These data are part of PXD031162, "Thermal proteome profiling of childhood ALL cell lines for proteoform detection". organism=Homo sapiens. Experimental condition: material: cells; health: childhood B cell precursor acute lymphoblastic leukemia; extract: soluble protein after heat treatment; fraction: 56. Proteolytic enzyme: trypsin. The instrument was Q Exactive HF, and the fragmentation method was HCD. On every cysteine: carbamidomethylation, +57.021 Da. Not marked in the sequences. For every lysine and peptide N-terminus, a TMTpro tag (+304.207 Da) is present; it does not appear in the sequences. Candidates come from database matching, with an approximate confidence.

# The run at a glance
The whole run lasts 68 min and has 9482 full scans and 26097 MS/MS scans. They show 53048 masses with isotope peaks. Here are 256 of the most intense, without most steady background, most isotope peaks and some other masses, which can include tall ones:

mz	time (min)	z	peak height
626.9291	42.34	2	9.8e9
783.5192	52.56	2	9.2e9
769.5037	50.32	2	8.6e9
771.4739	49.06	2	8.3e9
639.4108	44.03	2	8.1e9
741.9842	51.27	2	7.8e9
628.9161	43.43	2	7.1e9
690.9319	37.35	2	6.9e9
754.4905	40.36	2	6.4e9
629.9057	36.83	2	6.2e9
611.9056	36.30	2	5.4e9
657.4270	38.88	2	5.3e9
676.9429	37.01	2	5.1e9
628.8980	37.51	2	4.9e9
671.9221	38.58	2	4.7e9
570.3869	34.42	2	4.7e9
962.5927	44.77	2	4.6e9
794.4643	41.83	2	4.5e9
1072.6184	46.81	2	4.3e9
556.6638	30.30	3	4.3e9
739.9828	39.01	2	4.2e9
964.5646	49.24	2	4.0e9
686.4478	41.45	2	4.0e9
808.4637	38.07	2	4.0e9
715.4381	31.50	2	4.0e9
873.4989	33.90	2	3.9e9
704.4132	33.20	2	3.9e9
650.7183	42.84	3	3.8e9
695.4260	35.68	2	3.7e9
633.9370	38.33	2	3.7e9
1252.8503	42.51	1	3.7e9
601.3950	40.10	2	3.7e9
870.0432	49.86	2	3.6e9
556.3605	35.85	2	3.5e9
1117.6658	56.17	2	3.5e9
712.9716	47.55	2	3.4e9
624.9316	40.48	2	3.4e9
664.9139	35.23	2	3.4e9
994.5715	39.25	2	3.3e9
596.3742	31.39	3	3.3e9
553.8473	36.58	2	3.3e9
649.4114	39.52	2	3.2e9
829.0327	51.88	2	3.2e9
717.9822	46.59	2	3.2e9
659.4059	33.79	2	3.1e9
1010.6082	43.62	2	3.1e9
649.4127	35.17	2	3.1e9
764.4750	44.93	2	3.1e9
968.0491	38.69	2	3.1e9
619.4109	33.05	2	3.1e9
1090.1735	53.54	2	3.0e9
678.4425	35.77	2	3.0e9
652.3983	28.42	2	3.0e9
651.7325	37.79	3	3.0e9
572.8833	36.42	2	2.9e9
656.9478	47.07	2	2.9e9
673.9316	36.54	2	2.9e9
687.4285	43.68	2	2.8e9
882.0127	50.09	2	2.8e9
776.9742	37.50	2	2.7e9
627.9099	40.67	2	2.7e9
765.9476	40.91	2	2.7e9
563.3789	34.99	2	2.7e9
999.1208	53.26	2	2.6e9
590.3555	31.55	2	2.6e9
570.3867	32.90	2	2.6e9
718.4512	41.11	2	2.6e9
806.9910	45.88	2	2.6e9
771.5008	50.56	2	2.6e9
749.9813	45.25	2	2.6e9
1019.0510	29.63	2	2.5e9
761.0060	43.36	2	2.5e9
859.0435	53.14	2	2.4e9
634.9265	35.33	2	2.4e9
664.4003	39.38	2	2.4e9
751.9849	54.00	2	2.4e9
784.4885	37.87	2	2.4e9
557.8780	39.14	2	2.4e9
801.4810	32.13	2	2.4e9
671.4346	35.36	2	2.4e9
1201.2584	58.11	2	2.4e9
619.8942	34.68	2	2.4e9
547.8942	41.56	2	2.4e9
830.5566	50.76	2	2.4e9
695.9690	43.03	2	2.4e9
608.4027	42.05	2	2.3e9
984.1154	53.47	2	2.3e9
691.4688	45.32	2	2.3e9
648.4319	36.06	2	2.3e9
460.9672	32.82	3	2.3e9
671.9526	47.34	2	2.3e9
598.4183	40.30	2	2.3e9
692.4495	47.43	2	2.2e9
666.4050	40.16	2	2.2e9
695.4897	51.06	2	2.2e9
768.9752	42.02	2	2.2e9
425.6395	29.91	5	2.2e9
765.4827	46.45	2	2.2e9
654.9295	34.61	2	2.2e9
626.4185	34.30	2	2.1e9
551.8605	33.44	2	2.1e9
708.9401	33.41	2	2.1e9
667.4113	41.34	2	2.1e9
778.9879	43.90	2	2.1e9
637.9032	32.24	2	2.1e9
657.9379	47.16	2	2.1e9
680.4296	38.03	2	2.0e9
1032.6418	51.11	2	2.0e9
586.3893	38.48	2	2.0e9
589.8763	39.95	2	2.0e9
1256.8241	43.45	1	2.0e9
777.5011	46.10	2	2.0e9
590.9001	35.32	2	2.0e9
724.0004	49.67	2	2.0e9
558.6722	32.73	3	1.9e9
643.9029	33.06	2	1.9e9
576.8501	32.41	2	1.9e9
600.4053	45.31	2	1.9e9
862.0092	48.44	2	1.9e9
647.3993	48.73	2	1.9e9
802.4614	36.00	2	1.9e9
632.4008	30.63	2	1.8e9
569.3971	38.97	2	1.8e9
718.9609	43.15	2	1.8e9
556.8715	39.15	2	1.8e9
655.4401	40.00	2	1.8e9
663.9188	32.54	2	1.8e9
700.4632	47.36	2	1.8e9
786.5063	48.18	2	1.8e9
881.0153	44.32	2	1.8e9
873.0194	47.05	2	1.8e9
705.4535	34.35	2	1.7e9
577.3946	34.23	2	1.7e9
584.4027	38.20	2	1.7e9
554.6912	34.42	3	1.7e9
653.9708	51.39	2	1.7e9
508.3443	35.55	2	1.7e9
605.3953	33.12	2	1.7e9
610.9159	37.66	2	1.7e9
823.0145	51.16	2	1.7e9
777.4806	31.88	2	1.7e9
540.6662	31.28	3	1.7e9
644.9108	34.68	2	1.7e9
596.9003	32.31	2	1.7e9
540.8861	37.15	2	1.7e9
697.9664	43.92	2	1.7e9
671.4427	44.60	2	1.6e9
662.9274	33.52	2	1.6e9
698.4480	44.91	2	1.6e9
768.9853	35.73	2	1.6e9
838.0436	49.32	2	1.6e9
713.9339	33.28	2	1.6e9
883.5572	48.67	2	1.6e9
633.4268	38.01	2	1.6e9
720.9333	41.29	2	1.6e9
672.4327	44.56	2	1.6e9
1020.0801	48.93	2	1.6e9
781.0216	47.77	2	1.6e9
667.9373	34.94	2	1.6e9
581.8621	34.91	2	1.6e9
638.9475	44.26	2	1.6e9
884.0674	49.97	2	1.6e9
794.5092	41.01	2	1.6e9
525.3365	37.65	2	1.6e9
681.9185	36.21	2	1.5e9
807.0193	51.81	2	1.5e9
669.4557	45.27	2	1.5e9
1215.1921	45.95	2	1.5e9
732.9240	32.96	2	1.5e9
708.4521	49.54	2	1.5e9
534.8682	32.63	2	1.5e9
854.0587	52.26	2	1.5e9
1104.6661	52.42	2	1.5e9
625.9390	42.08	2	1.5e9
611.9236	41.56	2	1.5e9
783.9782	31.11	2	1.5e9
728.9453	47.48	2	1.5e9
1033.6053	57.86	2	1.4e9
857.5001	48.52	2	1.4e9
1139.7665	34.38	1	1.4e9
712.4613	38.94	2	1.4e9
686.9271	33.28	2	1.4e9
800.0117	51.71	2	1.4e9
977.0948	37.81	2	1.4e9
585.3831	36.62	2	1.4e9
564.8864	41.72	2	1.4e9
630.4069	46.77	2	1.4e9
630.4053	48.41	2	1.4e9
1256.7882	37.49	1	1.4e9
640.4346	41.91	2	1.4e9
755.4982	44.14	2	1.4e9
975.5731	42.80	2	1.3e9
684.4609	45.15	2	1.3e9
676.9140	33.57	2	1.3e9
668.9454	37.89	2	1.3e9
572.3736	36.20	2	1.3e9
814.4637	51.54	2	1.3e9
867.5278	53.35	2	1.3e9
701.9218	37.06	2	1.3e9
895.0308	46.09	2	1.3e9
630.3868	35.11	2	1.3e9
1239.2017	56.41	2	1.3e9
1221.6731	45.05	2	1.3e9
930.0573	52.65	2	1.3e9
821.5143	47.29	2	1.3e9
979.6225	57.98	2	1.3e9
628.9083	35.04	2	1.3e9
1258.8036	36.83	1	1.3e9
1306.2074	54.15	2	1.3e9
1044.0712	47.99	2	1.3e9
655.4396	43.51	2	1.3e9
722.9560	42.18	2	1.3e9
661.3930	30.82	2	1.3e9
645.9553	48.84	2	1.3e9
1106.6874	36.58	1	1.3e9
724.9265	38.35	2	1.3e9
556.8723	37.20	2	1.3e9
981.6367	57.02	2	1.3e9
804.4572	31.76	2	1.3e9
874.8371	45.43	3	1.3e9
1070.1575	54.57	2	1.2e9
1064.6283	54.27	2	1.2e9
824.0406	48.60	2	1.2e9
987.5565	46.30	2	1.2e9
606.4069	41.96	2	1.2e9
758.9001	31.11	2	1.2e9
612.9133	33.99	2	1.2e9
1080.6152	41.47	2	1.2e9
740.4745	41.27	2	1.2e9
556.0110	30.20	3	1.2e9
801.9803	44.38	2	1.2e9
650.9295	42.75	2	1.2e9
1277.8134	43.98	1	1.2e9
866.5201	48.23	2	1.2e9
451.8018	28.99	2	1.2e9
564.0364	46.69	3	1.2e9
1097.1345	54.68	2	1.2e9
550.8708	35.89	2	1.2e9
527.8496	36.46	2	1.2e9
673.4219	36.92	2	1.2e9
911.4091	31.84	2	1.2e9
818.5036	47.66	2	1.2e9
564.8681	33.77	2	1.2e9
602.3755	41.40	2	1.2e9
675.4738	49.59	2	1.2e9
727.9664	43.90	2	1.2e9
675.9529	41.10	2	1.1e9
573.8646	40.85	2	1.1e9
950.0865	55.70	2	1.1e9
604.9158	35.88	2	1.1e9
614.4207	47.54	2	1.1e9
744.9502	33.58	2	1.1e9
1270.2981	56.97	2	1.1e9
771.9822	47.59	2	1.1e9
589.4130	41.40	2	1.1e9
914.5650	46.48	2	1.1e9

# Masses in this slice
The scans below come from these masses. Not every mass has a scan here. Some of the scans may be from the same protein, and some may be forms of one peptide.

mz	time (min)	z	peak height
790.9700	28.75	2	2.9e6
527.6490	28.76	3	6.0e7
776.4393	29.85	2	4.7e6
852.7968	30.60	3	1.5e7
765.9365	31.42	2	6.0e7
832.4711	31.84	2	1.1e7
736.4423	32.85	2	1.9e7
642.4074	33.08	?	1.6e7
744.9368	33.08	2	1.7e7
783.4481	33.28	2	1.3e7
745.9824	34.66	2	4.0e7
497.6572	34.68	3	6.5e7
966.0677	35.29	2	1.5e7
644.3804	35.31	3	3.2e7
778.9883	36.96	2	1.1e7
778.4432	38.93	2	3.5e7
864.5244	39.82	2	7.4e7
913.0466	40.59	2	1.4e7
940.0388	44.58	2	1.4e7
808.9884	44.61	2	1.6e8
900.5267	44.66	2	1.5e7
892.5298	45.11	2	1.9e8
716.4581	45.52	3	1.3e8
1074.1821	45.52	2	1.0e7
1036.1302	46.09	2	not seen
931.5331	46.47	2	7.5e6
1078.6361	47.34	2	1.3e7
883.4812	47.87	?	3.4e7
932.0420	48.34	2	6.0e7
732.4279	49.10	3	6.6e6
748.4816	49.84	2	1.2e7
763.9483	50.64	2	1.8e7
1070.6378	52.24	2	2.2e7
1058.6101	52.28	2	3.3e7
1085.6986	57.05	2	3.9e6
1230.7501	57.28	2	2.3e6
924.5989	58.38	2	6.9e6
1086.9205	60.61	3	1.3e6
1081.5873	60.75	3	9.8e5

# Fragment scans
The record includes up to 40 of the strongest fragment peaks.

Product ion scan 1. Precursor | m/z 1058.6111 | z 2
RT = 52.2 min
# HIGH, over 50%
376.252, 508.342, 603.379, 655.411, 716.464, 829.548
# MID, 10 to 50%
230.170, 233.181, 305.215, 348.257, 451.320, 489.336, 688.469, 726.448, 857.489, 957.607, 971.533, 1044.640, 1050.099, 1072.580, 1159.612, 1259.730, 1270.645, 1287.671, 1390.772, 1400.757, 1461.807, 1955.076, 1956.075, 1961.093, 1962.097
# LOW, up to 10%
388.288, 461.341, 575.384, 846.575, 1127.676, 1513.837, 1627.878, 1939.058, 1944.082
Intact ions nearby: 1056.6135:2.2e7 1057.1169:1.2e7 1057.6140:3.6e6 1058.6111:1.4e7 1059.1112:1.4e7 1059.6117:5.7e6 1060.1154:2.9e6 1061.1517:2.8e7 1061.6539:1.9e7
ID: ALNILQSTNMAFGK
Match probability: 99%
Protein: Replication factor C subunit 5 (RFC5, P40937)
Peaks accounted for: 451.32 [y1] | 508.34 [y2] | 655.41 [y3] | 726.45 [y4] | 857.49 [y5] | 971.53 [y6] | 1072.58 [y7] | 1159.61 [y8] | 1287.67 [y9] | 1400.76 [y10] | 1513.84 [y11] | 1627.88 [y12] | 376.25 [b1] | 489.34 [b2] | 603.38 [b3] | 716.46 [b4] | 829.55 [b5] | 957.61 [b6] | 1044.64 [b7] | 1259.73 [b9] | 1390.77 [b10] | 1461.81 [b11] | 1270.65 [y9-NH3] | 1127.68 [b8-H2O] | 348.26 [a1] | 461.34 [a2] | 575.38 [a3] | 688.47 [a4] | 1050.10 [precursor-NH3++] | 305.22 [whole tag]

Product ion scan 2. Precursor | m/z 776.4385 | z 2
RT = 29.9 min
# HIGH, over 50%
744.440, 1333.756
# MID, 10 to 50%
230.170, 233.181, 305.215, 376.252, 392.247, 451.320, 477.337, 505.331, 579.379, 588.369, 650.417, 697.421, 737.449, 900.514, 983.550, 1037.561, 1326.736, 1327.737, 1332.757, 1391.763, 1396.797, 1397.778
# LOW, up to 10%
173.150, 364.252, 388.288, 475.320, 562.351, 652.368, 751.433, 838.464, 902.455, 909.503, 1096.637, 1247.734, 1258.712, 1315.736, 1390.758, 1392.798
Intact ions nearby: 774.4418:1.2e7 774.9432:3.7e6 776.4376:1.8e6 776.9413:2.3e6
ID: SLM(ox)YSAQK
Match probability: 99%
Protein: 1-phosphatidylinositol 4,5-bisphosphate phosphodiesterase gamma-1 (PLCG1, P19174)
Peaks accounted for: 451.32 [y1] | 579.38 [y2] | 650.42 [y3] | 737.45 [y4] | 900.51 [y5] | 392.25 [b1] | 505.33 [b2] | 652.37 [b3] | 902.46 [b5] | 562.35 [y2-NH3] | 983.55 [y6-CH4SO] | 1096.64 [y7-CH4SO] | 588.37 [b3-CH4SO] | 751.43 [b4-CH4SO] | 838.46 [b5-CH4SO] | 909.50 [b6-CH4SO] | 1037.56 [b7-CH4SO] | 364.25 [a1] | 477.34 [a2] | 744.44 [precursor-CH4SO++] | 305.22 [whole tag]

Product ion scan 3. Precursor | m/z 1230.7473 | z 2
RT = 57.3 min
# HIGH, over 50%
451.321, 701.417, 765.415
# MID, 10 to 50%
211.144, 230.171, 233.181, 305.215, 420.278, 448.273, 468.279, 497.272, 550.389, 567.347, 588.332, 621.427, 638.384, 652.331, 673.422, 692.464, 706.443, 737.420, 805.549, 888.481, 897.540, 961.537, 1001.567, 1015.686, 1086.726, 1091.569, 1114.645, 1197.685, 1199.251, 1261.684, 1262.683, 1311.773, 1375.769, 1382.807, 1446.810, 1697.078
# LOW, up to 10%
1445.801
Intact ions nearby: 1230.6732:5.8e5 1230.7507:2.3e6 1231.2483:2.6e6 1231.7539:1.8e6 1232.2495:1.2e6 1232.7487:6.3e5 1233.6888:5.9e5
ID: E(me)M(ox)GLPVGTAAIAPIIAAVK
Match probability: 90%
Protein: Zinc phosphodiesterase ELAC protein 2 (ELAC2, Q9BQ52)
Peaks accounted for: 451.32 [y1] | 550.39 [y2] | 621.43 [y3] | 692.46 [y4] | 805.55 [y5] | 1015.69 [y7] | 1086.73 [y8] | 448.27 [b1] | 652.33 [b3] | 765.42 [b4] | 961.54 [b6] | 1261.68 [b10] | 1445.80 [b12] | 588.33 [b3-CH4SO] | 701.42 [b4-CH4SO] | 897.54 [b6-CH4SO] | 1197.69 [b10-CH4SO] | 420.28 [a1] | 737.42 [a4] | 211.14 [LP internal] | 497.27 [PVGTAA internal] | 305.22 [whole tag] | 1262.68 [b10 iso1] | 1446.81 [b12 iso1]

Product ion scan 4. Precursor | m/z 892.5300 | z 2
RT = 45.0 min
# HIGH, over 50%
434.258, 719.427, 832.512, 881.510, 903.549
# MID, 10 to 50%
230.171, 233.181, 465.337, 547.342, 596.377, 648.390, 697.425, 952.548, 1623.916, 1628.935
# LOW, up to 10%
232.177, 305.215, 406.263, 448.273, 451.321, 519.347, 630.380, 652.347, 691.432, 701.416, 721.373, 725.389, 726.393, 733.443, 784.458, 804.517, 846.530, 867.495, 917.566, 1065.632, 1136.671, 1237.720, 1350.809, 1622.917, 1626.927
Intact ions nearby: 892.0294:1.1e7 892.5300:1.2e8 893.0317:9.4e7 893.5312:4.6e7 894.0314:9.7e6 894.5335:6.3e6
ID: no peptide assigned

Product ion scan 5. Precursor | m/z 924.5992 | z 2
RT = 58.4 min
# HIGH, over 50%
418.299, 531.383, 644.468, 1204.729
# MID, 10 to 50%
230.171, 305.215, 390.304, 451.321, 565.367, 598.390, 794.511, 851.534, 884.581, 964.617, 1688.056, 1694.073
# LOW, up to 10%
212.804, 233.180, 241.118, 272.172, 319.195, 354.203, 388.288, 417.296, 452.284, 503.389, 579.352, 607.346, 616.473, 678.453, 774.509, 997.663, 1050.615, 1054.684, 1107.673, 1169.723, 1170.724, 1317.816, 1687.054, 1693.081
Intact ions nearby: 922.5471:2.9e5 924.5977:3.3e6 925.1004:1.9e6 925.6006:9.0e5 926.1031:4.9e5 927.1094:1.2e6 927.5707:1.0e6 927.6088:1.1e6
ID: LILPE(me)LGPVFK
Match probability: 90%
Protein: SCY1-like protein 2 (SCYL2, Q6P3W7)
Peaks accounted for: 451.32 [y1] | 598.39 [y2] | 794.51 [y4] | 851.53 [y5] | 964.62 [y6] | 1107.67 [y7] | 1204.73 [y8] | 1317.82 [y9] | 418.30 [b1] | 531.38 [b2] | 644.47 [b3] | 884.58 [b5] | 997.66 [b6] | 1054.68 [b7] | 390.30 [a1] | 503.39 [a2] | 616.47 [a3] | 241.12 [PE(me) internal] | 354.20 [LPE(me) internal] | 607.35 [PE(me)LGPV internal] | 305.22 [whole tag]

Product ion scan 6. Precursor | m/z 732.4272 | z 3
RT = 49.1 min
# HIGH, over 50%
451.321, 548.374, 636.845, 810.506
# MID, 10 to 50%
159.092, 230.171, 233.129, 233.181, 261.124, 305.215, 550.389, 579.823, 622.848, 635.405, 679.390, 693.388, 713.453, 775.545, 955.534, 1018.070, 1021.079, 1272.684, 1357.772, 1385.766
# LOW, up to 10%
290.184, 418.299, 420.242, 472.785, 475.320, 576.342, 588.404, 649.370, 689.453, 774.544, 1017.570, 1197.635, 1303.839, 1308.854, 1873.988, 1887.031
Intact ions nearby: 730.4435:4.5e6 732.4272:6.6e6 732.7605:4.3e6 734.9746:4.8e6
ID: DRPWIWNIPYVK
Match probability: 99%
Protein: Tyrosyl-DNA phosphodiesterase 1 (TDP1, Q9NUW8)
Peaks accounted for: 451.32 [y1] | 550.39 [y2] | 713.45 [y3] | 810.51 [y4] | 420.24 [b1] | 576.34 [b2] | 579.82 [b6++] | 1272.68 [b7] | 636.85 [b7++] | 1385.77 [b8] | 693.39 [b8++] | 955.53 [b5-NH3] | 1357.77 [a8] | 233.13 [PY-CO internal] | 261.12 [PY internal] | 159.09 [imm. W] | 305.22 [whole tag]

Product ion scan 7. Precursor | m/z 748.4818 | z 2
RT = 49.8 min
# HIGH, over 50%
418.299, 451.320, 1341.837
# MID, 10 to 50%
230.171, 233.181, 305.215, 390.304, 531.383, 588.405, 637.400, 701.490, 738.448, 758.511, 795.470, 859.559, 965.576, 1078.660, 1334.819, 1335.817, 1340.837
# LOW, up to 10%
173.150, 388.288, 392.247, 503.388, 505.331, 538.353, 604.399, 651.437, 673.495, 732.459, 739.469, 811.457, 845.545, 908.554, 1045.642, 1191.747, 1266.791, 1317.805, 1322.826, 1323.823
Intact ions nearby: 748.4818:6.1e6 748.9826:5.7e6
ID: LIGLGTWK
Match probability: 50%
Other possibilities: ILGLGTWK, 50%
Protein: Aldo-keto reductase family 1 member A1 (AKR1A1, P14550) (or a close relative)
Peaks accounted for under the best match: 451.32 [y1] | 637.40 [y2] | 738.45 [y3] | 795.47 [y4] | 908.55 [y5] | 965.58 [y6] | 1078.66 [y7] | 418.30 [b1] | 531.38 [b2] | 588.41 [b3] | 701.49 [b4] | 758.51 [b5] | 859.56 [b6] | 1045.64 [b7] | 390.30 [a1] | 503.39 [a2] | 673.50 [a4] | 739.47 [precursor-H2O++] | 305.22 [whole tag]

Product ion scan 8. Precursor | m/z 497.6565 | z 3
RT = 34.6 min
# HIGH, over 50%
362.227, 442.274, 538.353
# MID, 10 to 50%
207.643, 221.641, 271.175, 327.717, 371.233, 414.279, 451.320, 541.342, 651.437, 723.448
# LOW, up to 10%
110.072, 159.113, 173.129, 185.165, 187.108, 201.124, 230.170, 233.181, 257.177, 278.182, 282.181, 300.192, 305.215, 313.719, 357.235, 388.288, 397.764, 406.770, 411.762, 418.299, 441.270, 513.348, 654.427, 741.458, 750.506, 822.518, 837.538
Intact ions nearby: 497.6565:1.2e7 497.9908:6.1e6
ID: HVLSVLSK
Match probability: 99%
Protein: Glutathione synthetase (GSS, P48637)
Peaks accounted for: 451.32 [y1] | 538.35 [y2] | 651.44 [y3] | 750.51 [y4] | 837.54 [y5] | 442.27 [b1] | 221.64 [b1++] | 541.34 [b2] | 271.18 [b2++] | 654.43 [b3] | 327.72 [b3++] | 741.46 [b4] | 371.23 [b4++] | 723.45 [b4-H2O] | 362.23 [b4-H2O++] | 822.52 [b5-H2O] | 411.76 [b5-H2O++] | 414.28 [a1] | 513.35 [a2] | 159.11 [SV-CO internal] | 173.13 [LS-CO internal] | 187.11 [SV internal] | 201.12 [LS internal] | 282.18 [VLS-H2O internal] | 300.19 [VLS internal] | 110.07 [imm. H] | 305.22 [whole tag]

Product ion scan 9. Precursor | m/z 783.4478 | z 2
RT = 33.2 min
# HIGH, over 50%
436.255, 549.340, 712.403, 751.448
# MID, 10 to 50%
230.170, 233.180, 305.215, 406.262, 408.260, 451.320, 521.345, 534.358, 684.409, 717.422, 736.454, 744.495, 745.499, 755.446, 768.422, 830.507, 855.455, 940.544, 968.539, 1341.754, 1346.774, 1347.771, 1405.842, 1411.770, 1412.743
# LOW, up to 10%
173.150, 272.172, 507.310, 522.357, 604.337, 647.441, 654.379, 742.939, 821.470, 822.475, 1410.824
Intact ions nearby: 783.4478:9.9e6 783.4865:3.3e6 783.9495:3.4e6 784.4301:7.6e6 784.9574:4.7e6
ID: TTFNSIM(ox)K
Match probability: 90%
Protein: Actin, cytoplasmic 2 (ACTG1, P63261) (or a close relative)
Peaks accounted for: 451.32 [y1] | 406.26 [b1] | 507.31 [b2] | 654.38 [b3] | 768.42 [b4] | 855.46 [b5] | 968.54 [b6] | 534.36 [y2-CH4SO] | 647.44 [y3-CH4SO] | 940.54 [a6] | 751.45 [precursor-CH4SO++] | 305.22 [whole tag]

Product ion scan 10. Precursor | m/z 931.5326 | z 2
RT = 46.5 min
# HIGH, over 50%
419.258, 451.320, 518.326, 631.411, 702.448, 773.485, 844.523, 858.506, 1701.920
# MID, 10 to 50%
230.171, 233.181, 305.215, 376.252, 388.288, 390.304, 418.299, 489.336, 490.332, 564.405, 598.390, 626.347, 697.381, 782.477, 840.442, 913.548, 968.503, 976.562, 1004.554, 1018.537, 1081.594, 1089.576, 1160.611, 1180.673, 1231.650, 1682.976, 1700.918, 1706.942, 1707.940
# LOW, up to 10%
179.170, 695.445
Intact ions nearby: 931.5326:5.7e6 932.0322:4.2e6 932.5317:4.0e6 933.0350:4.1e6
ID: NVLAAACPYFK
Match probability: 99%
Protein: Kelch repeat and BTB domain-containing protein 6 (KBTBD6, Q86V97) (or a close relative)
Peaks accounted for: 451.32 [y1] | 598.39 [y2] | 858.51 [y4] | 1018.54 [y5] | 1089.58 [y6] | 1160.61 [y7] | 1231.65 [y8] | 419.26 [b1] | 518.33 [b2] | 631.41 [b3] | 702.45 [b4] | 773.49 [b5] | 844.52 [b6] | 1004.55 [b7] | 490.33 [a2] | 976.56 [a7] | 305.22 [whole tag]

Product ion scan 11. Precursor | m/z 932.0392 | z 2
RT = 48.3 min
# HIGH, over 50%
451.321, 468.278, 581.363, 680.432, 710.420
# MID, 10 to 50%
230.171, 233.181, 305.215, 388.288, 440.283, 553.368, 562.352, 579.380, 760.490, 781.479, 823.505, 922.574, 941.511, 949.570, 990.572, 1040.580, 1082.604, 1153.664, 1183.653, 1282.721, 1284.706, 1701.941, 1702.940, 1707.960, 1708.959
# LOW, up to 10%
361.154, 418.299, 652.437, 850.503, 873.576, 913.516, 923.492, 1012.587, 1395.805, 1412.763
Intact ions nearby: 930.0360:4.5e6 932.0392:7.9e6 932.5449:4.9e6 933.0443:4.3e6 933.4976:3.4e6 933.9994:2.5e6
ID: YIVTCVIMQK
Match probability: 99%
Protein: Dynein light chain Tctex-type 1 (DYNLT1, P63172)
Peaks accounted for: 451.32 [y1] | 579.38 [y2] | 710.42 [y3] | 823.51 [y4] | 922.57 [y5] | 1082.60 [y6] | 1183.65 [y7] | 1282.72 [y8] | 1395.81 [y9] | 468.28 [b1] | 581.36 [b2] | 680.43 [b3] | 781.48 [b4] | 941.51 [b5] | 1040.58 [b6] | 1153.66 [b7] | 1284.71 [b8] | 1412.76 [b9] | 562.35 [y2-NH3] | 923.49 [b5-H2O] | 440.28 [a1] | 553.37 [a2] | 652.44 [a3] | 913.52 [a5] | 1012.59 [a6] | 361.15 [VTC internal] | 305.22 [whole tag]

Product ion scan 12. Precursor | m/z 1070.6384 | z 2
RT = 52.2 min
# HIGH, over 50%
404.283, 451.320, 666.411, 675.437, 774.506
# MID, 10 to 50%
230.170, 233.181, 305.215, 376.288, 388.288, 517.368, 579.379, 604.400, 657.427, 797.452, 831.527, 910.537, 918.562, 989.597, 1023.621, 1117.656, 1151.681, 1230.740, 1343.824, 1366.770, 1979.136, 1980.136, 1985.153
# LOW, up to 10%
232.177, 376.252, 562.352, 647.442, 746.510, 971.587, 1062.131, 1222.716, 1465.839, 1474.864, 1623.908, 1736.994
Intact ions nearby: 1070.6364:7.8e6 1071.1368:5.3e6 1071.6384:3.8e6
ID: VLSAVGSAQLLMSQK
Match probability: 99%
Protein: Disks large-associated protein 4 (DLGAP4, Q9Y2H0)
Peaks accounted for: 451.32 [y1] | 579.38 [y2] | 666.41 [y3] | 797.45 [y4] | 910.54 [y5] | 1023.62 [y6] | 1151.68 [y7] | 1222.72 [y8] | 1366.77 [y10] | 1465.84 [y11] | 1623.91 [y13] | 1736.99 [y14] | 404.28 [b1] | 517.37 [b2] | 604.40 [b3] | 675.44 [b4] | 774.51 [b5] | 831.53 [b6] | 918.56 [b7] | 989.60 [b8] | 1117.66 [b9] | 1230.74 [b10] | 1343.82 [b11] | 1474.86 [b12] | 562.35 [y2-NH3] | 657.43 [b4-H2O] | 971.59 [b8-H2O] | 376.29 [a1] | 647.44 [a4] | 746.51 [a5] | 1062.13 [precursor-NH3++] | 305.22 [whole tag]

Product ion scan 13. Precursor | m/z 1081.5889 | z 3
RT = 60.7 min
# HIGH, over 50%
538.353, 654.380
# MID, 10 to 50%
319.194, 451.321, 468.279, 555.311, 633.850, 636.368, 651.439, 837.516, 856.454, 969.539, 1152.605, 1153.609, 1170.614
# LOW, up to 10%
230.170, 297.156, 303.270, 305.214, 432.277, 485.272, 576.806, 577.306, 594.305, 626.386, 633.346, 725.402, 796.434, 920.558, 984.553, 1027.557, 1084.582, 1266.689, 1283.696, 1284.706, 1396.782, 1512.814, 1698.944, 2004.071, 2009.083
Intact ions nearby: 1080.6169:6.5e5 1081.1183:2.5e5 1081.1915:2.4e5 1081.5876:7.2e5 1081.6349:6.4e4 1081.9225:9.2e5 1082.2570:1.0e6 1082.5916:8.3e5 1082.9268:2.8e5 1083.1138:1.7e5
ID: YSVW(ox)IGGSILASLSTFQQM(ox)WISK
Match probability: 90%
Protein: Actin, cytoplasmic 2 (ACTG1, P63261) (or a close relative)
Peaks accounted for: 451.32 [y1] | 538.35 [y2] | 651.44 [y3] | 837.52 [y4] | 984.55 [y5] | 468.28 [b1] | 555.31 [b2] | 654.38 [b3] | 856.45 [b4] | 969.54 [b5] | 1170.61 [b8] | 1283.70 [b9] | 1396.78 [b10] | 920.56 [y5-CH4SO] | 636.37 [b3-H2O] | 1152.61 [b8-H2O] | 626.39 [a3] | 305.21 [whole tag] | 1153.61 [b8-H2O iso1] | 1284.71 [b9 iso1]

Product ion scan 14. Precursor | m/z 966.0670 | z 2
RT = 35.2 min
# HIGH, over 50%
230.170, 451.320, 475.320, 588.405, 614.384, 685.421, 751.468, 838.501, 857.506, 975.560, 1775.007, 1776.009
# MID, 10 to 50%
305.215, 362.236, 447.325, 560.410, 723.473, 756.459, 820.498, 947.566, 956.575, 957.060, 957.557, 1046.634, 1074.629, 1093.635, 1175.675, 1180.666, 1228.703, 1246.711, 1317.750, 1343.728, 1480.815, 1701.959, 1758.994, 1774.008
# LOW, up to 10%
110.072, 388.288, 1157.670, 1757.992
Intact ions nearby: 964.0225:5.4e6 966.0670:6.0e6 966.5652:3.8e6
ID: GLIYSHVTAAYK
Match probability: 99%
Protein: Cytoglobin (CYGB, Q8WWM9)
Peaks accounted for: 451.32 [y1] | 614.38 [y2] | 685.42 [y3] | 756.46 [y4] | 857.51 [y5] | 956.58 [y6] | 1093.64 [y7] | 1180.67 [y8] | 1343.73 [y9] | 362.24 [b1] | 475.32 [b2] | 588.41 [b3] | 751.47 [b4] | 838.50 [b5] | 975.56 [b6] | 1074.63 [b7] | 1175.68 [b8] | 1246.71 [b9] | 1317.75 [b10] | 1480.82 [b11] | 820.50 [b5-H2O] | 1157.67 [b8-H2O] | 1228.70 [b9-H2O] | 447.33 [a2] | 560.41 [a3] | 723.47 [a4] | 947.57 [a6] | 1046.63 [a7] | 957.06 [precursor-H2O++] | 957.56 [precursor-NH3++] | 110.07 [imm. H] | 305.22 [whole tag]

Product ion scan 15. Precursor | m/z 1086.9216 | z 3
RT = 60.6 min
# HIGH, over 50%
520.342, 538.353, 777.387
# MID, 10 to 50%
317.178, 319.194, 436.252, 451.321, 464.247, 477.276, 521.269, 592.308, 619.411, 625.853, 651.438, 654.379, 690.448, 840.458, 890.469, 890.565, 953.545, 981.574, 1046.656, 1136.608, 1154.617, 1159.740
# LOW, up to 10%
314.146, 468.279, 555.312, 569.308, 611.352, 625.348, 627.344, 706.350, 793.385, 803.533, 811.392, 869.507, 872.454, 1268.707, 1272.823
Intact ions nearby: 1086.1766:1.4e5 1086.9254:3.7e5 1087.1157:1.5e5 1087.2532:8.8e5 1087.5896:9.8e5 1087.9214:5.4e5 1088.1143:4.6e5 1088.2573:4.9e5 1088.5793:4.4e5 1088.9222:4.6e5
ID: YSVWIGGSILASLSTFQQM(ox)W(diox)ISK
Match probability: 40%
Protein: Actin, cytoplasmic 2 (ACTG1, P63261) (or a close relative), if the peptide is right
Peaks accounted for: 451.32 [y1] | 538.35 [y2] | 651.44 [y3] | 869.51 [y4] | 468.28 [b1] | 555.31 [b2] | 654.38 [b3] | 840.46 [b4] | 953.55 [b5] | 1154.62 [b8] | 520.34 [y2-H2O] | 1136.61 [b8-H2O]

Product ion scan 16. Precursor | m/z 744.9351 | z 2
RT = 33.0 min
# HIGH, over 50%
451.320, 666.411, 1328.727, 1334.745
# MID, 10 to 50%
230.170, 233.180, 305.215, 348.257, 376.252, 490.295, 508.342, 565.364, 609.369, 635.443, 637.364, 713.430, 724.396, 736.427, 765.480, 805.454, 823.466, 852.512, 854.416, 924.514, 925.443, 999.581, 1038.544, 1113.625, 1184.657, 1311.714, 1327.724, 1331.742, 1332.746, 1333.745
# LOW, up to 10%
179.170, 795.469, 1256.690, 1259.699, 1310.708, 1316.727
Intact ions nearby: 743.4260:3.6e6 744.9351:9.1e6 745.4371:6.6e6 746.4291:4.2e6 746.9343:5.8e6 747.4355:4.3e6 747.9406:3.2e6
ID: GCFGQAIK
Match probability: 90%
Protein: LIM domain kinase 1 (LIMK1, P53667)
Peaks accounted for: 451.32 [y1] | 635.44 [y3] | 854.42 [b5] | 1038.54 [b7] | 305.22 [whole tag]

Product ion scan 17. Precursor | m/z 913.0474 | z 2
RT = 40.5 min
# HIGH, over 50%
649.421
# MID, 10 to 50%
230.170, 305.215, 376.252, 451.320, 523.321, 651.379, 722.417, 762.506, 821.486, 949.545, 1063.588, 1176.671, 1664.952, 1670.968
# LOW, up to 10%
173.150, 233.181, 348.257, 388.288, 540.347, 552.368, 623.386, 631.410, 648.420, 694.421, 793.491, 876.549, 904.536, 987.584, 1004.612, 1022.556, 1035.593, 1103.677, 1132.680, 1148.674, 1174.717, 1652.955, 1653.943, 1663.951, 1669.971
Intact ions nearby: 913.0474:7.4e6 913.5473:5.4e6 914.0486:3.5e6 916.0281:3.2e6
ID: AFQAVQNLPTK
Match probability: 99%
Protein: Rho GTPase-activating protein 18 (ARHGAP18, Q8N392)
Peaks accounted for: 451.32 [y1] | 552.37 [y2] | 649.42 [y3] | 762.51 [y4] | 876.55 [y5] | 1004.61 [y6] | 1103.68 [y7] | 1174.72 [y8] | 376.25 [b1] | 523.32 [b2] | 651.38 [b3] | 722.42 [b4] | 821.49 [b5] | 949.55 [b6] | 1063.59 [b7] | 1176.67 [b8] | 631.41 [y3-H2O] | 987.58 [y6-NH3] | 348.26 [a1] | 623.39 [a3] | 694.42 [a4] | 793.49 [a5] | 1035.59 [a7] | 1148.67 [a8] | 904.54 [precursor-NH3++] | 305.22 [whole tag]

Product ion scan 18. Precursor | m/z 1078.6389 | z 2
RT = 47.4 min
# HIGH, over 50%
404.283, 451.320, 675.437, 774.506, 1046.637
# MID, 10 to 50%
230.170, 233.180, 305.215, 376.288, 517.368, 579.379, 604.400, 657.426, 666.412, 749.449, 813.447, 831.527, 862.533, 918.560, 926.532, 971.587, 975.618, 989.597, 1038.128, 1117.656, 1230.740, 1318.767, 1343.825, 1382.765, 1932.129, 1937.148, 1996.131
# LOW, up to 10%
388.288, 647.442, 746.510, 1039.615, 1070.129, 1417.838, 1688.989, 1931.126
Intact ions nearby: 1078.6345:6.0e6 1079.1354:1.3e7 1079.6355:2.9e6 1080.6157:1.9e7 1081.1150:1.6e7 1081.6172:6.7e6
Compared with scan 12, this peptide measures about 16.00 Da heavier. The peaks in common include that scan's b7, b8, b9, b10, b11, y1, y2 and y3. Shifted by that mass: scan 12's y4 to 813.45, y5 to 926.53, y6 to 1039.62, y10 to 1382.77.
ID: VLSAVGSAQLLM(ox)SQK
Match probability: 99%
Protein: Disks large-associated protein 4 (DLGAP4, Q9Y2H0)
Peaks accounted for: 451.32 [y1] | 579.38 [y2] | 666.41 [y3] | 813.45 [y4] | 926.53 [y5] | 1039.62 [y6] | 1382.77 [y10] | 404.28 [b1] | 517.37 [b2] | 604.40 [b3] | 675.44 [b4] | 774.51 [b5] | 831.53 [b6] | 918.56 [b7] | 989.60 [b8] | 1117.66 [b9] | 1230.74 [b10] | 1343.83 [b11] | 749.45 [y4-CH4SO] | 862.53 [y5-CH4SO] | 975.62 [y6-CH4SO] | 1318.77 [y10-CH4SO] | 1417.84 [y11-CH4SO] | 1688.99 [y14-CH4SO] | 657.43 [b4-H2O] | 971.59 [b8-H2O] | 376.29 [a1] | 647.44 [a4] | 746.51 [a5] | 1046.64 [precursor-CH4SO++] | 1070.13 [precursor-NH3++] | 305.22 [whole tag]

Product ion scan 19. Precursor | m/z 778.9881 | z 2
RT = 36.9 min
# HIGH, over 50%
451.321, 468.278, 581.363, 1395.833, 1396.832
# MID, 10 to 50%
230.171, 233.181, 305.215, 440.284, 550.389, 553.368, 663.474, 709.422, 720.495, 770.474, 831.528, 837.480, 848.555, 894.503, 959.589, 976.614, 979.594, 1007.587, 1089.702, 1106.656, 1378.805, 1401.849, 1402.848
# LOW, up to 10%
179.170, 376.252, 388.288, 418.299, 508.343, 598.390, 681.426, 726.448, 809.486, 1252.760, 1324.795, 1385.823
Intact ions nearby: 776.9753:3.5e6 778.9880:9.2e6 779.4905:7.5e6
ID: YIQQGLVK
Match probability: 99%
Protein: Rab-3A-interacting protein (RAB3IP, Q96QF0)
Peaks accounted for: 451.32 [y1] | 550.39 [y2] | 663.47 [y3] | 720.50 [y4] | 848.56 [y5] | 976.61 [y6] | 1089.70 [y7] | 468.28 [b1] | 581.36 [b2] | 709.42 [b3] | 837.48 [b4] | 894.50 [b5] | 1007.59 [b6] | 1106.66 [b7] | 831.53 [y5-NH3] | 959.59 [y6-NH3] | 440.28 [a1] | 553.37 [a2] | 681.43 [a3] | 809.49 [a4] | 979.59 [a6] | 770.47 [precursor-NH3++] | 305.22 [whole tag]

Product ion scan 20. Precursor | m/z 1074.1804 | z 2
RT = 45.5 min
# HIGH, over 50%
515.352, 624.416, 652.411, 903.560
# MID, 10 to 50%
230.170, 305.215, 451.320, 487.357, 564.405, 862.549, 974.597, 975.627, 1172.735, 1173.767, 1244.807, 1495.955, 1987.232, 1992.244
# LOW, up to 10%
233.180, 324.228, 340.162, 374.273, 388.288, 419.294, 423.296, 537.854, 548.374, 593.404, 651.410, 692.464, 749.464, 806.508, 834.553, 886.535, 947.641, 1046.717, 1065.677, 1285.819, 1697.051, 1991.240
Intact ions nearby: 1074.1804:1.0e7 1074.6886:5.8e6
ID: PLHPLLVVAPNQLK
Match probability: 99%
Protein: Zinc phosphodiesterase ELAC protein 2 (ELAC2, Q9BQ52)
Peaks accounted for: 451.32 [y1] | 564.41 [y2] | 692.46 [y3] | 806.51 [y4] | 903.56 [y5] | 974.60 [y6] | 1172.74 [y8] | 1285.82 [y9] | 1495.96 [y11] | 515.35 [b2] | 652.41 [b3] | 749.46 [b4] | 862.55 [b5] | 975.63 [b6] | 537.85 [b7++] | 1173.77 [b8] | 1244.81 [b9] | 1697.05 [b13] | 886.54 [y5-NH3] | 374.27 [a1] | 487.36 [a2] | 624.42 [a3] | 834.55 [a5] | 947.64 [a6] | 1065.68 [precursor-NH3++] | 324.23 [PLL internal] | 340.16 [PNQ internal] | 423.30 [PLLV internal] | 593.40 [PLLVVA internal] | 305.22 [whole tag]

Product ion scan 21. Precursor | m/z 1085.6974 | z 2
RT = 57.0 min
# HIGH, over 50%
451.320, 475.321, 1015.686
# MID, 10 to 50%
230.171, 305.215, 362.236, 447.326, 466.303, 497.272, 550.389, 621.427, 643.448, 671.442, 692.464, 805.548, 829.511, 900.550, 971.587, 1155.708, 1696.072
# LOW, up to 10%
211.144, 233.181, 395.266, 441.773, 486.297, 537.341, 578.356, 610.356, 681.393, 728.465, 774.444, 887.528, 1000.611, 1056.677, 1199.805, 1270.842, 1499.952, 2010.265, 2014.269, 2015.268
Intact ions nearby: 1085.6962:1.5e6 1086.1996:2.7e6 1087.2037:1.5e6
Compared with scan 3, this peptide measures about 290.10 Da lighter. Shared peaks include that scan's y1, y2, y3, y4, y5 and y7. Shifted by that mass: that scan's b3 to 362.24 (b1 here), b4 to 475.32 (b2 here), b6 to 671.44 (b4 here), b10 to 971.59 (b8 here), b12 to 1155.71 (b10 here).
ID: GLPVGTAAIAPIIAAVK
Match probability: 99%
Protein: Zinc phosphodiesterase ELAC protein 2 (ELAC2, Q9BQ52)
Peaks accounted for: 451.32 [y1] | 550.39 [y2] | 621.43 [y3] | 692.46 [y4] | 805.55 [y5] | 1015.69 [y7] | 1199.81 [y9] | 1270.84 [y10] | 1499.95 [y13] | 1696.07 [y15] | 362.24 [b1] | 475.32 [b2] | 671.44 [b4] | 728.47 [b5] | 829.51 [b6] | 900.55 [b7] | 971.59 [b8] | 1155.71 [b10] | 447.33 [a2] | 643.45 [a4] | 211.14 [LP internal] | 395.27 [IAPI internal] | 466.30 [PIIAA internal] | 497.27 [PVGTAA internal] | 305.22 [whole tag]

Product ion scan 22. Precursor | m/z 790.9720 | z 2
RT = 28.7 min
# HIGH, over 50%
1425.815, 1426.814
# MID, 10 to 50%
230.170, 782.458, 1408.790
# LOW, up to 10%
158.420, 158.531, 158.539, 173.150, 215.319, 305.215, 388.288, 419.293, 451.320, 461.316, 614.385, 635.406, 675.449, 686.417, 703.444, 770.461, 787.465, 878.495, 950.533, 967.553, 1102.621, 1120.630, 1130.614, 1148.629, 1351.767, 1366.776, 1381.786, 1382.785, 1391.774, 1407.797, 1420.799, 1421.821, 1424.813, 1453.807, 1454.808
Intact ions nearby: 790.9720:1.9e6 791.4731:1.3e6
ID: RLETYYK
Match probability: 98%
Protein: Adenylate kinase isoenzyme 1 (AK1, P00568)
Peaks accounted for: 451.32 [y1] | 614.39 [y2] | 878.50 [y4] | 1120.63 [y6] | 461.32 [b1] | 703.44 [b3] | 967.55 [b5] | 1130.61 [b6] | 1102.62 [y6-H2O] | 686.42 [b3-NH3] | 787.47 [b4-NH3] | 950.53 [b5-NH3] | 675.45 [a3] | 782.46 [precursor-NH3++] | 305.22 [whole tag]

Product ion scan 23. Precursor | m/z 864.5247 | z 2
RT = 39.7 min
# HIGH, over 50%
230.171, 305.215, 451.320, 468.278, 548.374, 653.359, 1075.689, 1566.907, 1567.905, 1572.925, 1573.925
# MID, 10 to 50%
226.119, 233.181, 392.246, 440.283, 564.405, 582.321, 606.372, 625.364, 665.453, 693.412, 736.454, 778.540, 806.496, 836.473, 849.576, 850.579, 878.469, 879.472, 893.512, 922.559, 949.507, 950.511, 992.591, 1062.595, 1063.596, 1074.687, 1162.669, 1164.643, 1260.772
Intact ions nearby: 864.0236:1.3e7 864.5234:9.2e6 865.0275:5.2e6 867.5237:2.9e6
ID: SLTSLSVSTPK
Match probability: 99%
Protein: SCY1-like protein 2 (SCYL2, Q6P3W7)
Peaks accounted for: 451.32 [y1] | 548.37 [y2] | 736.45 [y4] | 922.56 [y6] | 392.25 [b1] | 606.37 [b3] | 693.41 [b4] | 806.50 [b5] | 992.59 [b7] | 1162.67 [b9-H2O] | 305.22 [whole tag]
Looks chimeric with: YGGAPQALTLK [z=2] - 564.41 [y2] | 582.32 [b3] | 653.36 [b4] | 665.45 [y3] | 778.54 [y4] | 849.58 [y5] | 878.47 [b6] | 949.51 [b7] | 1062.60 [b8] | 1074.69 [y7]

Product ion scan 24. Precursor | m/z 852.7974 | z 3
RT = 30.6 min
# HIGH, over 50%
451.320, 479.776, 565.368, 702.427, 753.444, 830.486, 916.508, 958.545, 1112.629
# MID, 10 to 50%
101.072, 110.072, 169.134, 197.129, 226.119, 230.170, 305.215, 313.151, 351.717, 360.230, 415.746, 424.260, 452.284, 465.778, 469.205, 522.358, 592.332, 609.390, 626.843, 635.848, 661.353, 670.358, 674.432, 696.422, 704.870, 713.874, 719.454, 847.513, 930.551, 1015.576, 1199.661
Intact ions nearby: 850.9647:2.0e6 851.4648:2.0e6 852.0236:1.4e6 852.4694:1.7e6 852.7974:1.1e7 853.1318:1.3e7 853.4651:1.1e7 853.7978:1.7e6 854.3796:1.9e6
ID: FIHQQPQSSSPVYGSSAK
Match probability: 99%
Protein: Paxillin (PXN, P49023)
Peaks accounted for: 451.32 [y1] | 522.36 [y2] | 609.39 [y3] | 696.42 [y4] | 753.44 [y5] | 916.51 [y6] | 1015.58 [y7] | 1112.63 [y8] | 1199.66 [y9] | 452.28 [b1] | 565.37 [b2] | 702.43 [b3] | 351.72 [b3++] | 830.49 [b4] | 415.75 [b4++] | 958.55 [b5] | 479.78 [b5++] | 592.33 [b7++] | 635.85 [b8++] | 626.84 [b8-H2O++] | 670.36 [b9-H2O++] | 713.87 [b10-H2O++] | 674.43 [a3] | 930.55 [a5] | 169.13 [PV-CO internal] | 197.13 [PV internal] | 226.12 [QP internal] | 313.15 [PQS internal] | 101.07 [imm. Q] | 110.07 [imm. H] | 305.22 [whole tag]

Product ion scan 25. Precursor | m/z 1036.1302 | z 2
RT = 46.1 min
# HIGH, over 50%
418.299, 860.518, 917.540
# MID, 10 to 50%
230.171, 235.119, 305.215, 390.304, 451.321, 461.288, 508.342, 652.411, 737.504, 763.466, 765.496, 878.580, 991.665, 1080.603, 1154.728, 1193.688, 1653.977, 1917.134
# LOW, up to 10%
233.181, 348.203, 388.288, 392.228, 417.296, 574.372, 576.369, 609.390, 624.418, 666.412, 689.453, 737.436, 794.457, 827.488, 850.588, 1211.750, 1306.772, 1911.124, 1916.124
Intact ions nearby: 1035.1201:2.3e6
ID: LPHLLLYGPPGTGK
Match probability: 99%
Protein: Replication factor C subunit 5 (RFC5, P40937)
Peaks accounted for: 451.32 [y1] | 508.34 [y2] | 609.39 [y3] | 666.41 [y4] | 763.47 [y5] | 860.52 [y6] | 917.54 [y7] | 1080.60 [y8] | 1193.69 [y9] | 1306.77 [y10] | 1653.98 [y13] | 827.49 [y13++] | 418.30 [b1] | 652.41 [b3] | 765.50 [b4] | 878.58 [b5] | 991.67 [b6] | 1154.73 [b7] | 1211.75 [b8] | 390.30 [a1] | 624.42 [a3] | 737.50 [a4] | 850.59 [a5] | 235.12 [PH internal] | 348.20 [PHL internal] | 461.29 [PHLL internal] | 574.37 [PHLLL internal] | 737.44 [PHLLLY internal] | 305.22 [whole tag]

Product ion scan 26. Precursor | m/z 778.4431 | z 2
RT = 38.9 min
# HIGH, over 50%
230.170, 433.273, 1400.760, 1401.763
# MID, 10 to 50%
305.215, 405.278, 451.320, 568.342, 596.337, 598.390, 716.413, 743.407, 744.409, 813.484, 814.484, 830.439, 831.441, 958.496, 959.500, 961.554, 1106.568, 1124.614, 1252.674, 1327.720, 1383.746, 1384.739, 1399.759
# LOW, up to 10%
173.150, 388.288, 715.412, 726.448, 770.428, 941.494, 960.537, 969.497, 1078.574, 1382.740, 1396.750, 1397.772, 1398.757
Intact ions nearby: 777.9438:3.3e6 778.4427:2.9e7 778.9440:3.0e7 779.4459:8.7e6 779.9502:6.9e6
ID: QYFSQFK
Match probability: 99%
Protein: Cytoglobin (CYGB, Q8WWM9)
Peaks accounted for: 451.32 [y1] | 598.39 [y2] | 726.45 [y3] | 813.48 [y4] | 433.27 [b1] | 596.34 [b2] | 743.41 [b3] | 830.44 [b4] | 958.50 [b5] | 405.28 [a1] | 568.34 [a2] | 715.41 [a3] | 305.22 [whole tag]

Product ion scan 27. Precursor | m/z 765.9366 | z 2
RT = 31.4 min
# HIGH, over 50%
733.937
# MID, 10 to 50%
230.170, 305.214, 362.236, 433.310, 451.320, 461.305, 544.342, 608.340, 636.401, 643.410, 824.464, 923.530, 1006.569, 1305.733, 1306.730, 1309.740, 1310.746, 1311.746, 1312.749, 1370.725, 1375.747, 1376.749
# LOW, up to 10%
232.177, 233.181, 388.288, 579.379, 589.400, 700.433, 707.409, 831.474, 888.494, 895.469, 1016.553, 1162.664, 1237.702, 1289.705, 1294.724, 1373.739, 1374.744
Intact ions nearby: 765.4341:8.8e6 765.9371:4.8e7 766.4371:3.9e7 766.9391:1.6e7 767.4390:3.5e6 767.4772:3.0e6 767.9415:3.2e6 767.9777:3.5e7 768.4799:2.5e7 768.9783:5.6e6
ID: GVM(ox)VGMGQK
Match probability: 99%
Protein: Actin, cytoplasmic 2 (ACTG1, P63261) (or a close relative)
Peaks accounted for: 451.32 [y1] | 579.38 [y2] | 636.40 [y3] | 824.46 [y5] | 923.53 [y6] | 362.24 [b1] | 461.31 [b2] | 608.34 [b3] | 707.41 [b4] | 895.47 [b6] | 1006.57 [y7-CH4SO] | 544.34 [b3-CH4SO] | 643.41 [b4-CH4SO] | 700.43 [b5-CH4SO] | 831.47 [b6-CH4SO] | 888.49 [b7-CH4SO] | 1016.55 [b8-CH4SO] | 433.31 [a2] | 733.94 [precursor-CH4SO++] | 305.21 [whole tag]

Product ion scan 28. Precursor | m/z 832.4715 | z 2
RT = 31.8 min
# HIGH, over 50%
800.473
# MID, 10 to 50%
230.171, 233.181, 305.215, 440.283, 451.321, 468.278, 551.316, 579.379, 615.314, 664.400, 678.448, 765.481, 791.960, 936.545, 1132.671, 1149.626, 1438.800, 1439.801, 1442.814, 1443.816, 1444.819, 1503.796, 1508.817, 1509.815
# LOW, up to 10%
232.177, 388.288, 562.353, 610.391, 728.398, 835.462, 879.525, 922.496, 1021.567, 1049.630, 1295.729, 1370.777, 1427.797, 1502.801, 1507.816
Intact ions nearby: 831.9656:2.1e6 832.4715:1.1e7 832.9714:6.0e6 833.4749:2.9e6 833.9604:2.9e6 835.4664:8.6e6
ID: YM(ox)IGNSVQK
Match probability: 99%
Protein: Erbin (ERBIN, Q96RT1)
Peaks accounted for: 451.32 [y1] | 579.38 [y2] | 678.45 [y3] | 765.48 [y4] | 879.53 [y5] | 936.55 [y6] | 1049.63 [y7] | 468.28 [b1] | 615.31 [b2] | 728.40 [b3] | 562.35 [y2-NH3] | 1132.67 [y8-CH4SO] | 551.32 [b2-CH4SO] | 664.40 [b3-CH4SO] | 835.46 [b5-CH4SO] | 922.50 [b6-CH4SO] | 1021.57 [b7-CH4SO] | 1149.63 [b8-CH4SO] | 440.28 [a1] | 800.47 [precursor-CH4SO++] | 305.22 [whole tag]

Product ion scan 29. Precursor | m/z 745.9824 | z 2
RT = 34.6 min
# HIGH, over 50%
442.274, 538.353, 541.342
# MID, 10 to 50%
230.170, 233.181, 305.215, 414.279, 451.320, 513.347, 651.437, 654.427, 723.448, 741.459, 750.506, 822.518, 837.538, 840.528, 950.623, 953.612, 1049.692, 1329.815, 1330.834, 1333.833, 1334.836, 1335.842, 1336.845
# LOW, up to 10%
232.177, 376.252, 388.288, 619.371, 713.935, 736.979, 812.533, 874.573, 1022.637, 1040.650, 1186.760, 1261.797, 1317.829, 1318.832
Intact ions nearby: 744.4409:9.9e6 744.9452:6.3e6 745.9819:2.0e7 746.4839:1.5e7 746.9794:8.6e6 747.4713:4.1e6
Same neutral mass as scan 8, in a different charge state and at about the same time. Shared peaks include scan 8's b2, b3, b4, y1, y2, y3, y4 and y5.
ID: HVLSVLSK
Match probability: 99%
Protein: Glutathione synthetase (GSS, P48637)
Peaks accounted for: 451.32 [y1] | 538.35 [y2] | 651.44 [y3] | 750.51 [y4] | 837.54 [y5] | 950.62 [y6] | 1049.69 [y7] | 442.27 [b1] | 541.34 [b2] | 654.43 [b3] | 741.46 [b4] | 840.53 [b5] | 953.61 [b6] | 1040.65 [b7] | 723.45 [b4-H2O] | 822.52 [b5-H2O] | 1022.64 [b7-H2O] | 414.28 [a1] | 513.35 [a2] | 812.53 [a5] | 736.98 [precursor-H2O++] | 305.22 [whole tag]

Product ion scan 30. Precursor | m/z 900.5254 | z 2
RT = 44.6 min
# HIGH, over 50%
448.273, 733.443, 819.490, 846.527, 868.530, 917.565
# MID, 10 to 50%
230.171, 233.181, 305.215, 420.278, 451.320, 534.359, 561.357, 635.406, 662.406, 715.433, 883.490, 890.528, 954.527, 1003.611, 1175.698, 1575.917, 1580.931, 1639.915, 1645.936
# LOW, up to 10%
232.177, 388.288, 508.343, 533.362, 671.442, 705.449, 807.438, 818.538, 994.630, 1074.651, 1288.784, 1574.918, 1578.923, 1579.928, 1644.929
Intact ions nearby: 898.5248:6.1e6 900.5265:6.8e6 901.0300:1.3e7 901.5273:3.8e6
ID: E(me)ITALAPSTM(ox)K
Match probability: 90%
Protein: Actin, cytoplasmic 2 (ACTG1, P63261) (or a close relative)
Peaks accounted for: 451.32 [y1] | 883.49 [y5] | 954.53 [y6] | 448.27 [b1] | 561.36 [b2] | 662.41 [b3] | 733.44 [b4] | 846.53 [b5] | 917.57 [b6] | 534.36 [y2-CH4SO] | 635.41 [y3-CH4SO] | 819.49 [y5-CH4SO] | 890.53 [y6-CH4SO] | 1003.61 [y7-CH4SO] | 1074.65 [y8-CH4SO] | 1175.70 [y9-CH4SO] | 1288.78 [y10-CH4SO] | 715.43 [b4-H2O] | 420.28 [a1] | 533.36 [a2] | 705.45 [a4] | 818.54 [a5] | 868.53 [precursor-CH4SO++] | 305.22 [whole tag]

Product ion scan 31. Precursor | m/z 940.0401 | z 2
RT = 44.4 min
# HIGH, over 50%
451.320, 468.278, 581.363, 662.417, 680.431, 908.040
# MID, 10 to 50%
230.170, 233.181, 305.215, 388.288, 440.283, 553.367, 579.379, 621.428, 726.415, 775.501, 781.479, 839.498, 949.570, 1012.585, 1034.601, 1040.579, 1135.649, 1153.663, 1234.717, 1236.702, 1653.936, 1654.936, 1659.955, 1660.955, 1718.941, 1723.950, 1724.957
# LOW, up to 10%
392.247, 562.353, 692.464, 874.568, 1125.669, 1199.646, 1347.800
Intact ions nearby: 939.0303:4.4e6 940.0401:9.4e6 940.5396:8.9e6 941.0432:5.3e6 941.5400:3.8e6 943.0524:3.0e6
Against scan 11, this peptide measures about 16.00 Da heavier. The peaks in common include that scan's b1, b2, b3, b4, b6, b7, y1 and y2. Moved by the same mass: that scan's y3 to 726.42, y4 to 839.50, y7 to 1199.65.
ID: YIVTCVIM(ox)QK
Match probability: 99%
Protein: Dynein light chain Tctex-type 1 (DYNLT1, P63172)
Peaks accounted for: 451.32 [y1] | 579.38 [y2] | 726.42 [y3] | 839.50 [y4] | 1199.65 [y7] | 468.28 [b1] | 581.36 [b2] | 680.43 [b3] | 781.48 [b4] | 1040.58 [b6] | 1153.66 [b7] | 562.35 [y2-NH3] | 775.50 [y4-CH4SO] | 874.57 [y5-CH4SO] | 1034.60 [y6-CH4SO] | 1234.72 [y8-CH4SO] | 1347.80 [y9-CH4SO] | 662.42 [b3-H2O] | 1135.65 [b7-H2O] | 1236.70 [b8-CH4SO] | 440.28 [a1] | 553.37 [a2] | 1012.59 [a6] | 1125.67 [a7] | 908.04 [precursor-CH4SO++] | 305.22 [whole tag]

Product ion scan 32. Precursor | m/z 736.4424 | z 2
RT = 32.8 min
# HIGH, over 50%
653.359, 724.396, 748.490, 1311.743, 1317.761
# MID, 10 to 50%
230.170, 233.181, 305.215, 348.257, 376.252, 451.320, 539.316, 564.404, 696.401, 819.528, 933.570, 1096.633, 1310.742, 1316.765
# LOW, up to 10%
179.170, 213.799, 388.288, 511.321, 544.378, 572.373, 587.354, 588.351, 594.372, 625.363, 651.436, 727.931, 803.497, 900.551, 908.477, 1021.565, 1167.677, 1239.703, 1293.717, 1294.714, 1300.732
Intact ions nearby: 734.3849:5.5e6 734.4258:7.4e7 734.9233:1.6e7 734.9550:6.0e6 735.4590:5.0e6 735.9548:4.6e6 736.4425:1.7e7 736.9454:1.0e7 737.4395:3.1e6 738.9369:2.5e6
ID: AYNAPSLK
Match probability: 99%
Protein: Tyrosyl-DNA phosphodiesterase 1 (TDP1, Q9NUW8)
Peaks accounted for: 451.32 [y1] | 564.40 [y2] | 651.44 [y3] | 748.49 [y4] | 819.53 [y5] | 933.57 [y6] | 1096.63 [y7] | 376.25 [b1] | 539.32 [b2] | 653.36 [b3] | 724.40 [b4] | 908.48 [b6] | 1021.57 [b7] | 348.26 [a1] | 511.32 [a2] | 625.36 [a3] | 696.40 [a4] | 727.93 [precursor-NH3++] | 305.22 [whole tag]

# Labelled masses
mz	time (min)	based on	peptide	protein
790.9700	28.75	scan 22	RLETYYK	AK1
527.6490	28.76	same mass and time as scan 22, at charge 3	RLETYYK	AK1
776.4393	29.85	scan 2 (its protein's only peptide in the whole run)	SLM(ox)YSAQK	PLCG1 (rests on one peptide)
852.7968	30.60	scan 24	FIHQQPQSSSPVYGSSAK	PXN
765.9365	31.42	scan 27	GVM(ox)VGMGQK	ACTG1 (or a close relative)
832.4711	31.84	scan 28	YM(ox)IGNSVQK	ERBIN
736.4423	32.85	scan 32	AYNAPSLK	TDP1
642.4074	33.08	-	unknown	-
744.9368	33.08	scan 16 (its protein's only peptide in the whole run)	GCFGQAIK	LIMK1 (rests on one peptide)
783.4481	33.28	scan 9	TTFNSIM(ox)K	ACTG1 (or a close relative)
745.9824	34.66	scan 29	HVLSVLSK	GSS
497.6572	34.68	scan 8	HVLSVLSK	GSS
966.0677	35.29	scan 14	GLIYSHVTAAYK	CYGB
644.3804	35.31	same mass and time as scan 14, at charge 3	GLIYSHVTAAYK	CYGB
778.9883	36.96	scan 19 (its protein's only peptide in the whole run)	YIQQGLVK	RAB3IP (rests on one peptide)
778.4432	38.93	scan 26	QYFSQFK	CYGB
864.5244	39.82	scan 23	SLTSLSVSTPK	SCYL2
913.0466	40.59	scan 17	AFQAVQNLPTK	ARHGAP18
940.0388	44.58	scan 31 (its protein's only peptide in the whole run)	YIVTCVIM(ox)QK	DYNLT1 (rests on one peptide)
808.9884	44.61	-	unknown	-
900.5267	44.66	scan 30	E(me)ITALAPSTM(ox)K	ACTG1 (or a close relative)
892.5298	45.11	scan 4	unknown	-
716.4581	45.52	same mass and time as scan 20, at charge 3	PLHPLLVVAPNQLK	ELAC2
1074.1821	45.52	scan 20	PLHPLLVVAPNQLK	ELAC2
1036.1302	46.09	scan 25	LPHLLLYGPPGTGK	RFC5
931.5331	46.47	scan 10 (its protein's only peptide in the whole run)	NVLAAACPYFK	KBTBD6 (or a close relative) (rests on one peptide)
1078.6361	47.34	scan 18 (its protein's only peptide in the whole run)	VLSAVGSAQLLM(ox)SQK	DLGAP4 (rests on one peptide)
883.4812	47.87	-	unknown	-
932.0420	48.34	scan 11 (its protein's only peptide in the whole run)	YIVTCVIMQK	DYNLT1 (rests on one peptide)
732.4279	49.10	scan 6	DRPWIWNIPYVK	TDP1
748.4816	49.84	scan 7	LIGLGTWK (I or L uncertain)	AKR1A1 (or a close relative)
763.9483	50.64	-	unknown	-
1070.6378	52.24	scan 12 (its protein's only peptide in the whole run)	VLSAVGSAQLLMSQK	DLGAP4 (rests on one peptide)
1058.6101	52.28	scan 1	ALNILQSTNMAFGK	RFC5
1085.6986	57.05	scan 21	GLPVGTAAIAPIIAAVK	ELAC2
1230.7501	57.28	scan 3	E(me)M(ox)GLPVGTAAIAPIIAAVK	ELAC2
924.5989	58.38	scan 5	LILPE(me)LGPVFK	SCYL2
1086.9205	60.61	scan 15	YSVWIGGSILASLSTFQQM(ox)W(diox)ISK (only a guess)	ACTG1 (or a close relative), if the peptide is right
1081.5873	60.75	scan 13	YSVW(ox)IGGSILASLSTFQQM(ox)WISK	ACTG1 (or a close relative)

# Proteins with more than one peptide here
- Scans 1 and 25: 2 peptides of Replication factor C subunit 5 (RFC5, P40937). These scans cover residues 53-66 and 216-229 of its 340 residues.
- Scans 3, 20 and 21: 3 peptides of Zinc phosphodiesterase ELAC protein 2 (ELAC2, Q9BQ52). These scans cover residues 261-279 and 572-585 of its 826 residues.
- Scans 5 and 23: 2 peptides of SCY1-like protein 2 (SCYL2, Q6P3W7). These scans cover residues 408-418 and 729-739 of its 929 residues.
- Scans 6 and 32: 2 peptides of Tyrosyl-DNA phosphodiesterase 1 (TDP1, Q9NUW8). These scans cover residues 329-336 and 585-596 of its 608 residues.
- Scans 9, 13, 27 and 30: 4 peptides of Actin, cytoplasmic 2 (ACTG1, P63261). These scans cover residues 42-50, 277-284, 316-326 and 337-359 of its 375 residues. Each could also come from a close relative. Scan 15 may belong here too.
- Scans 14 and 26: 2 peptides of Cytoglobin (CYGB, Q8WWM9). These scans cover residues 58-64 and 156-167 of its 190 residues.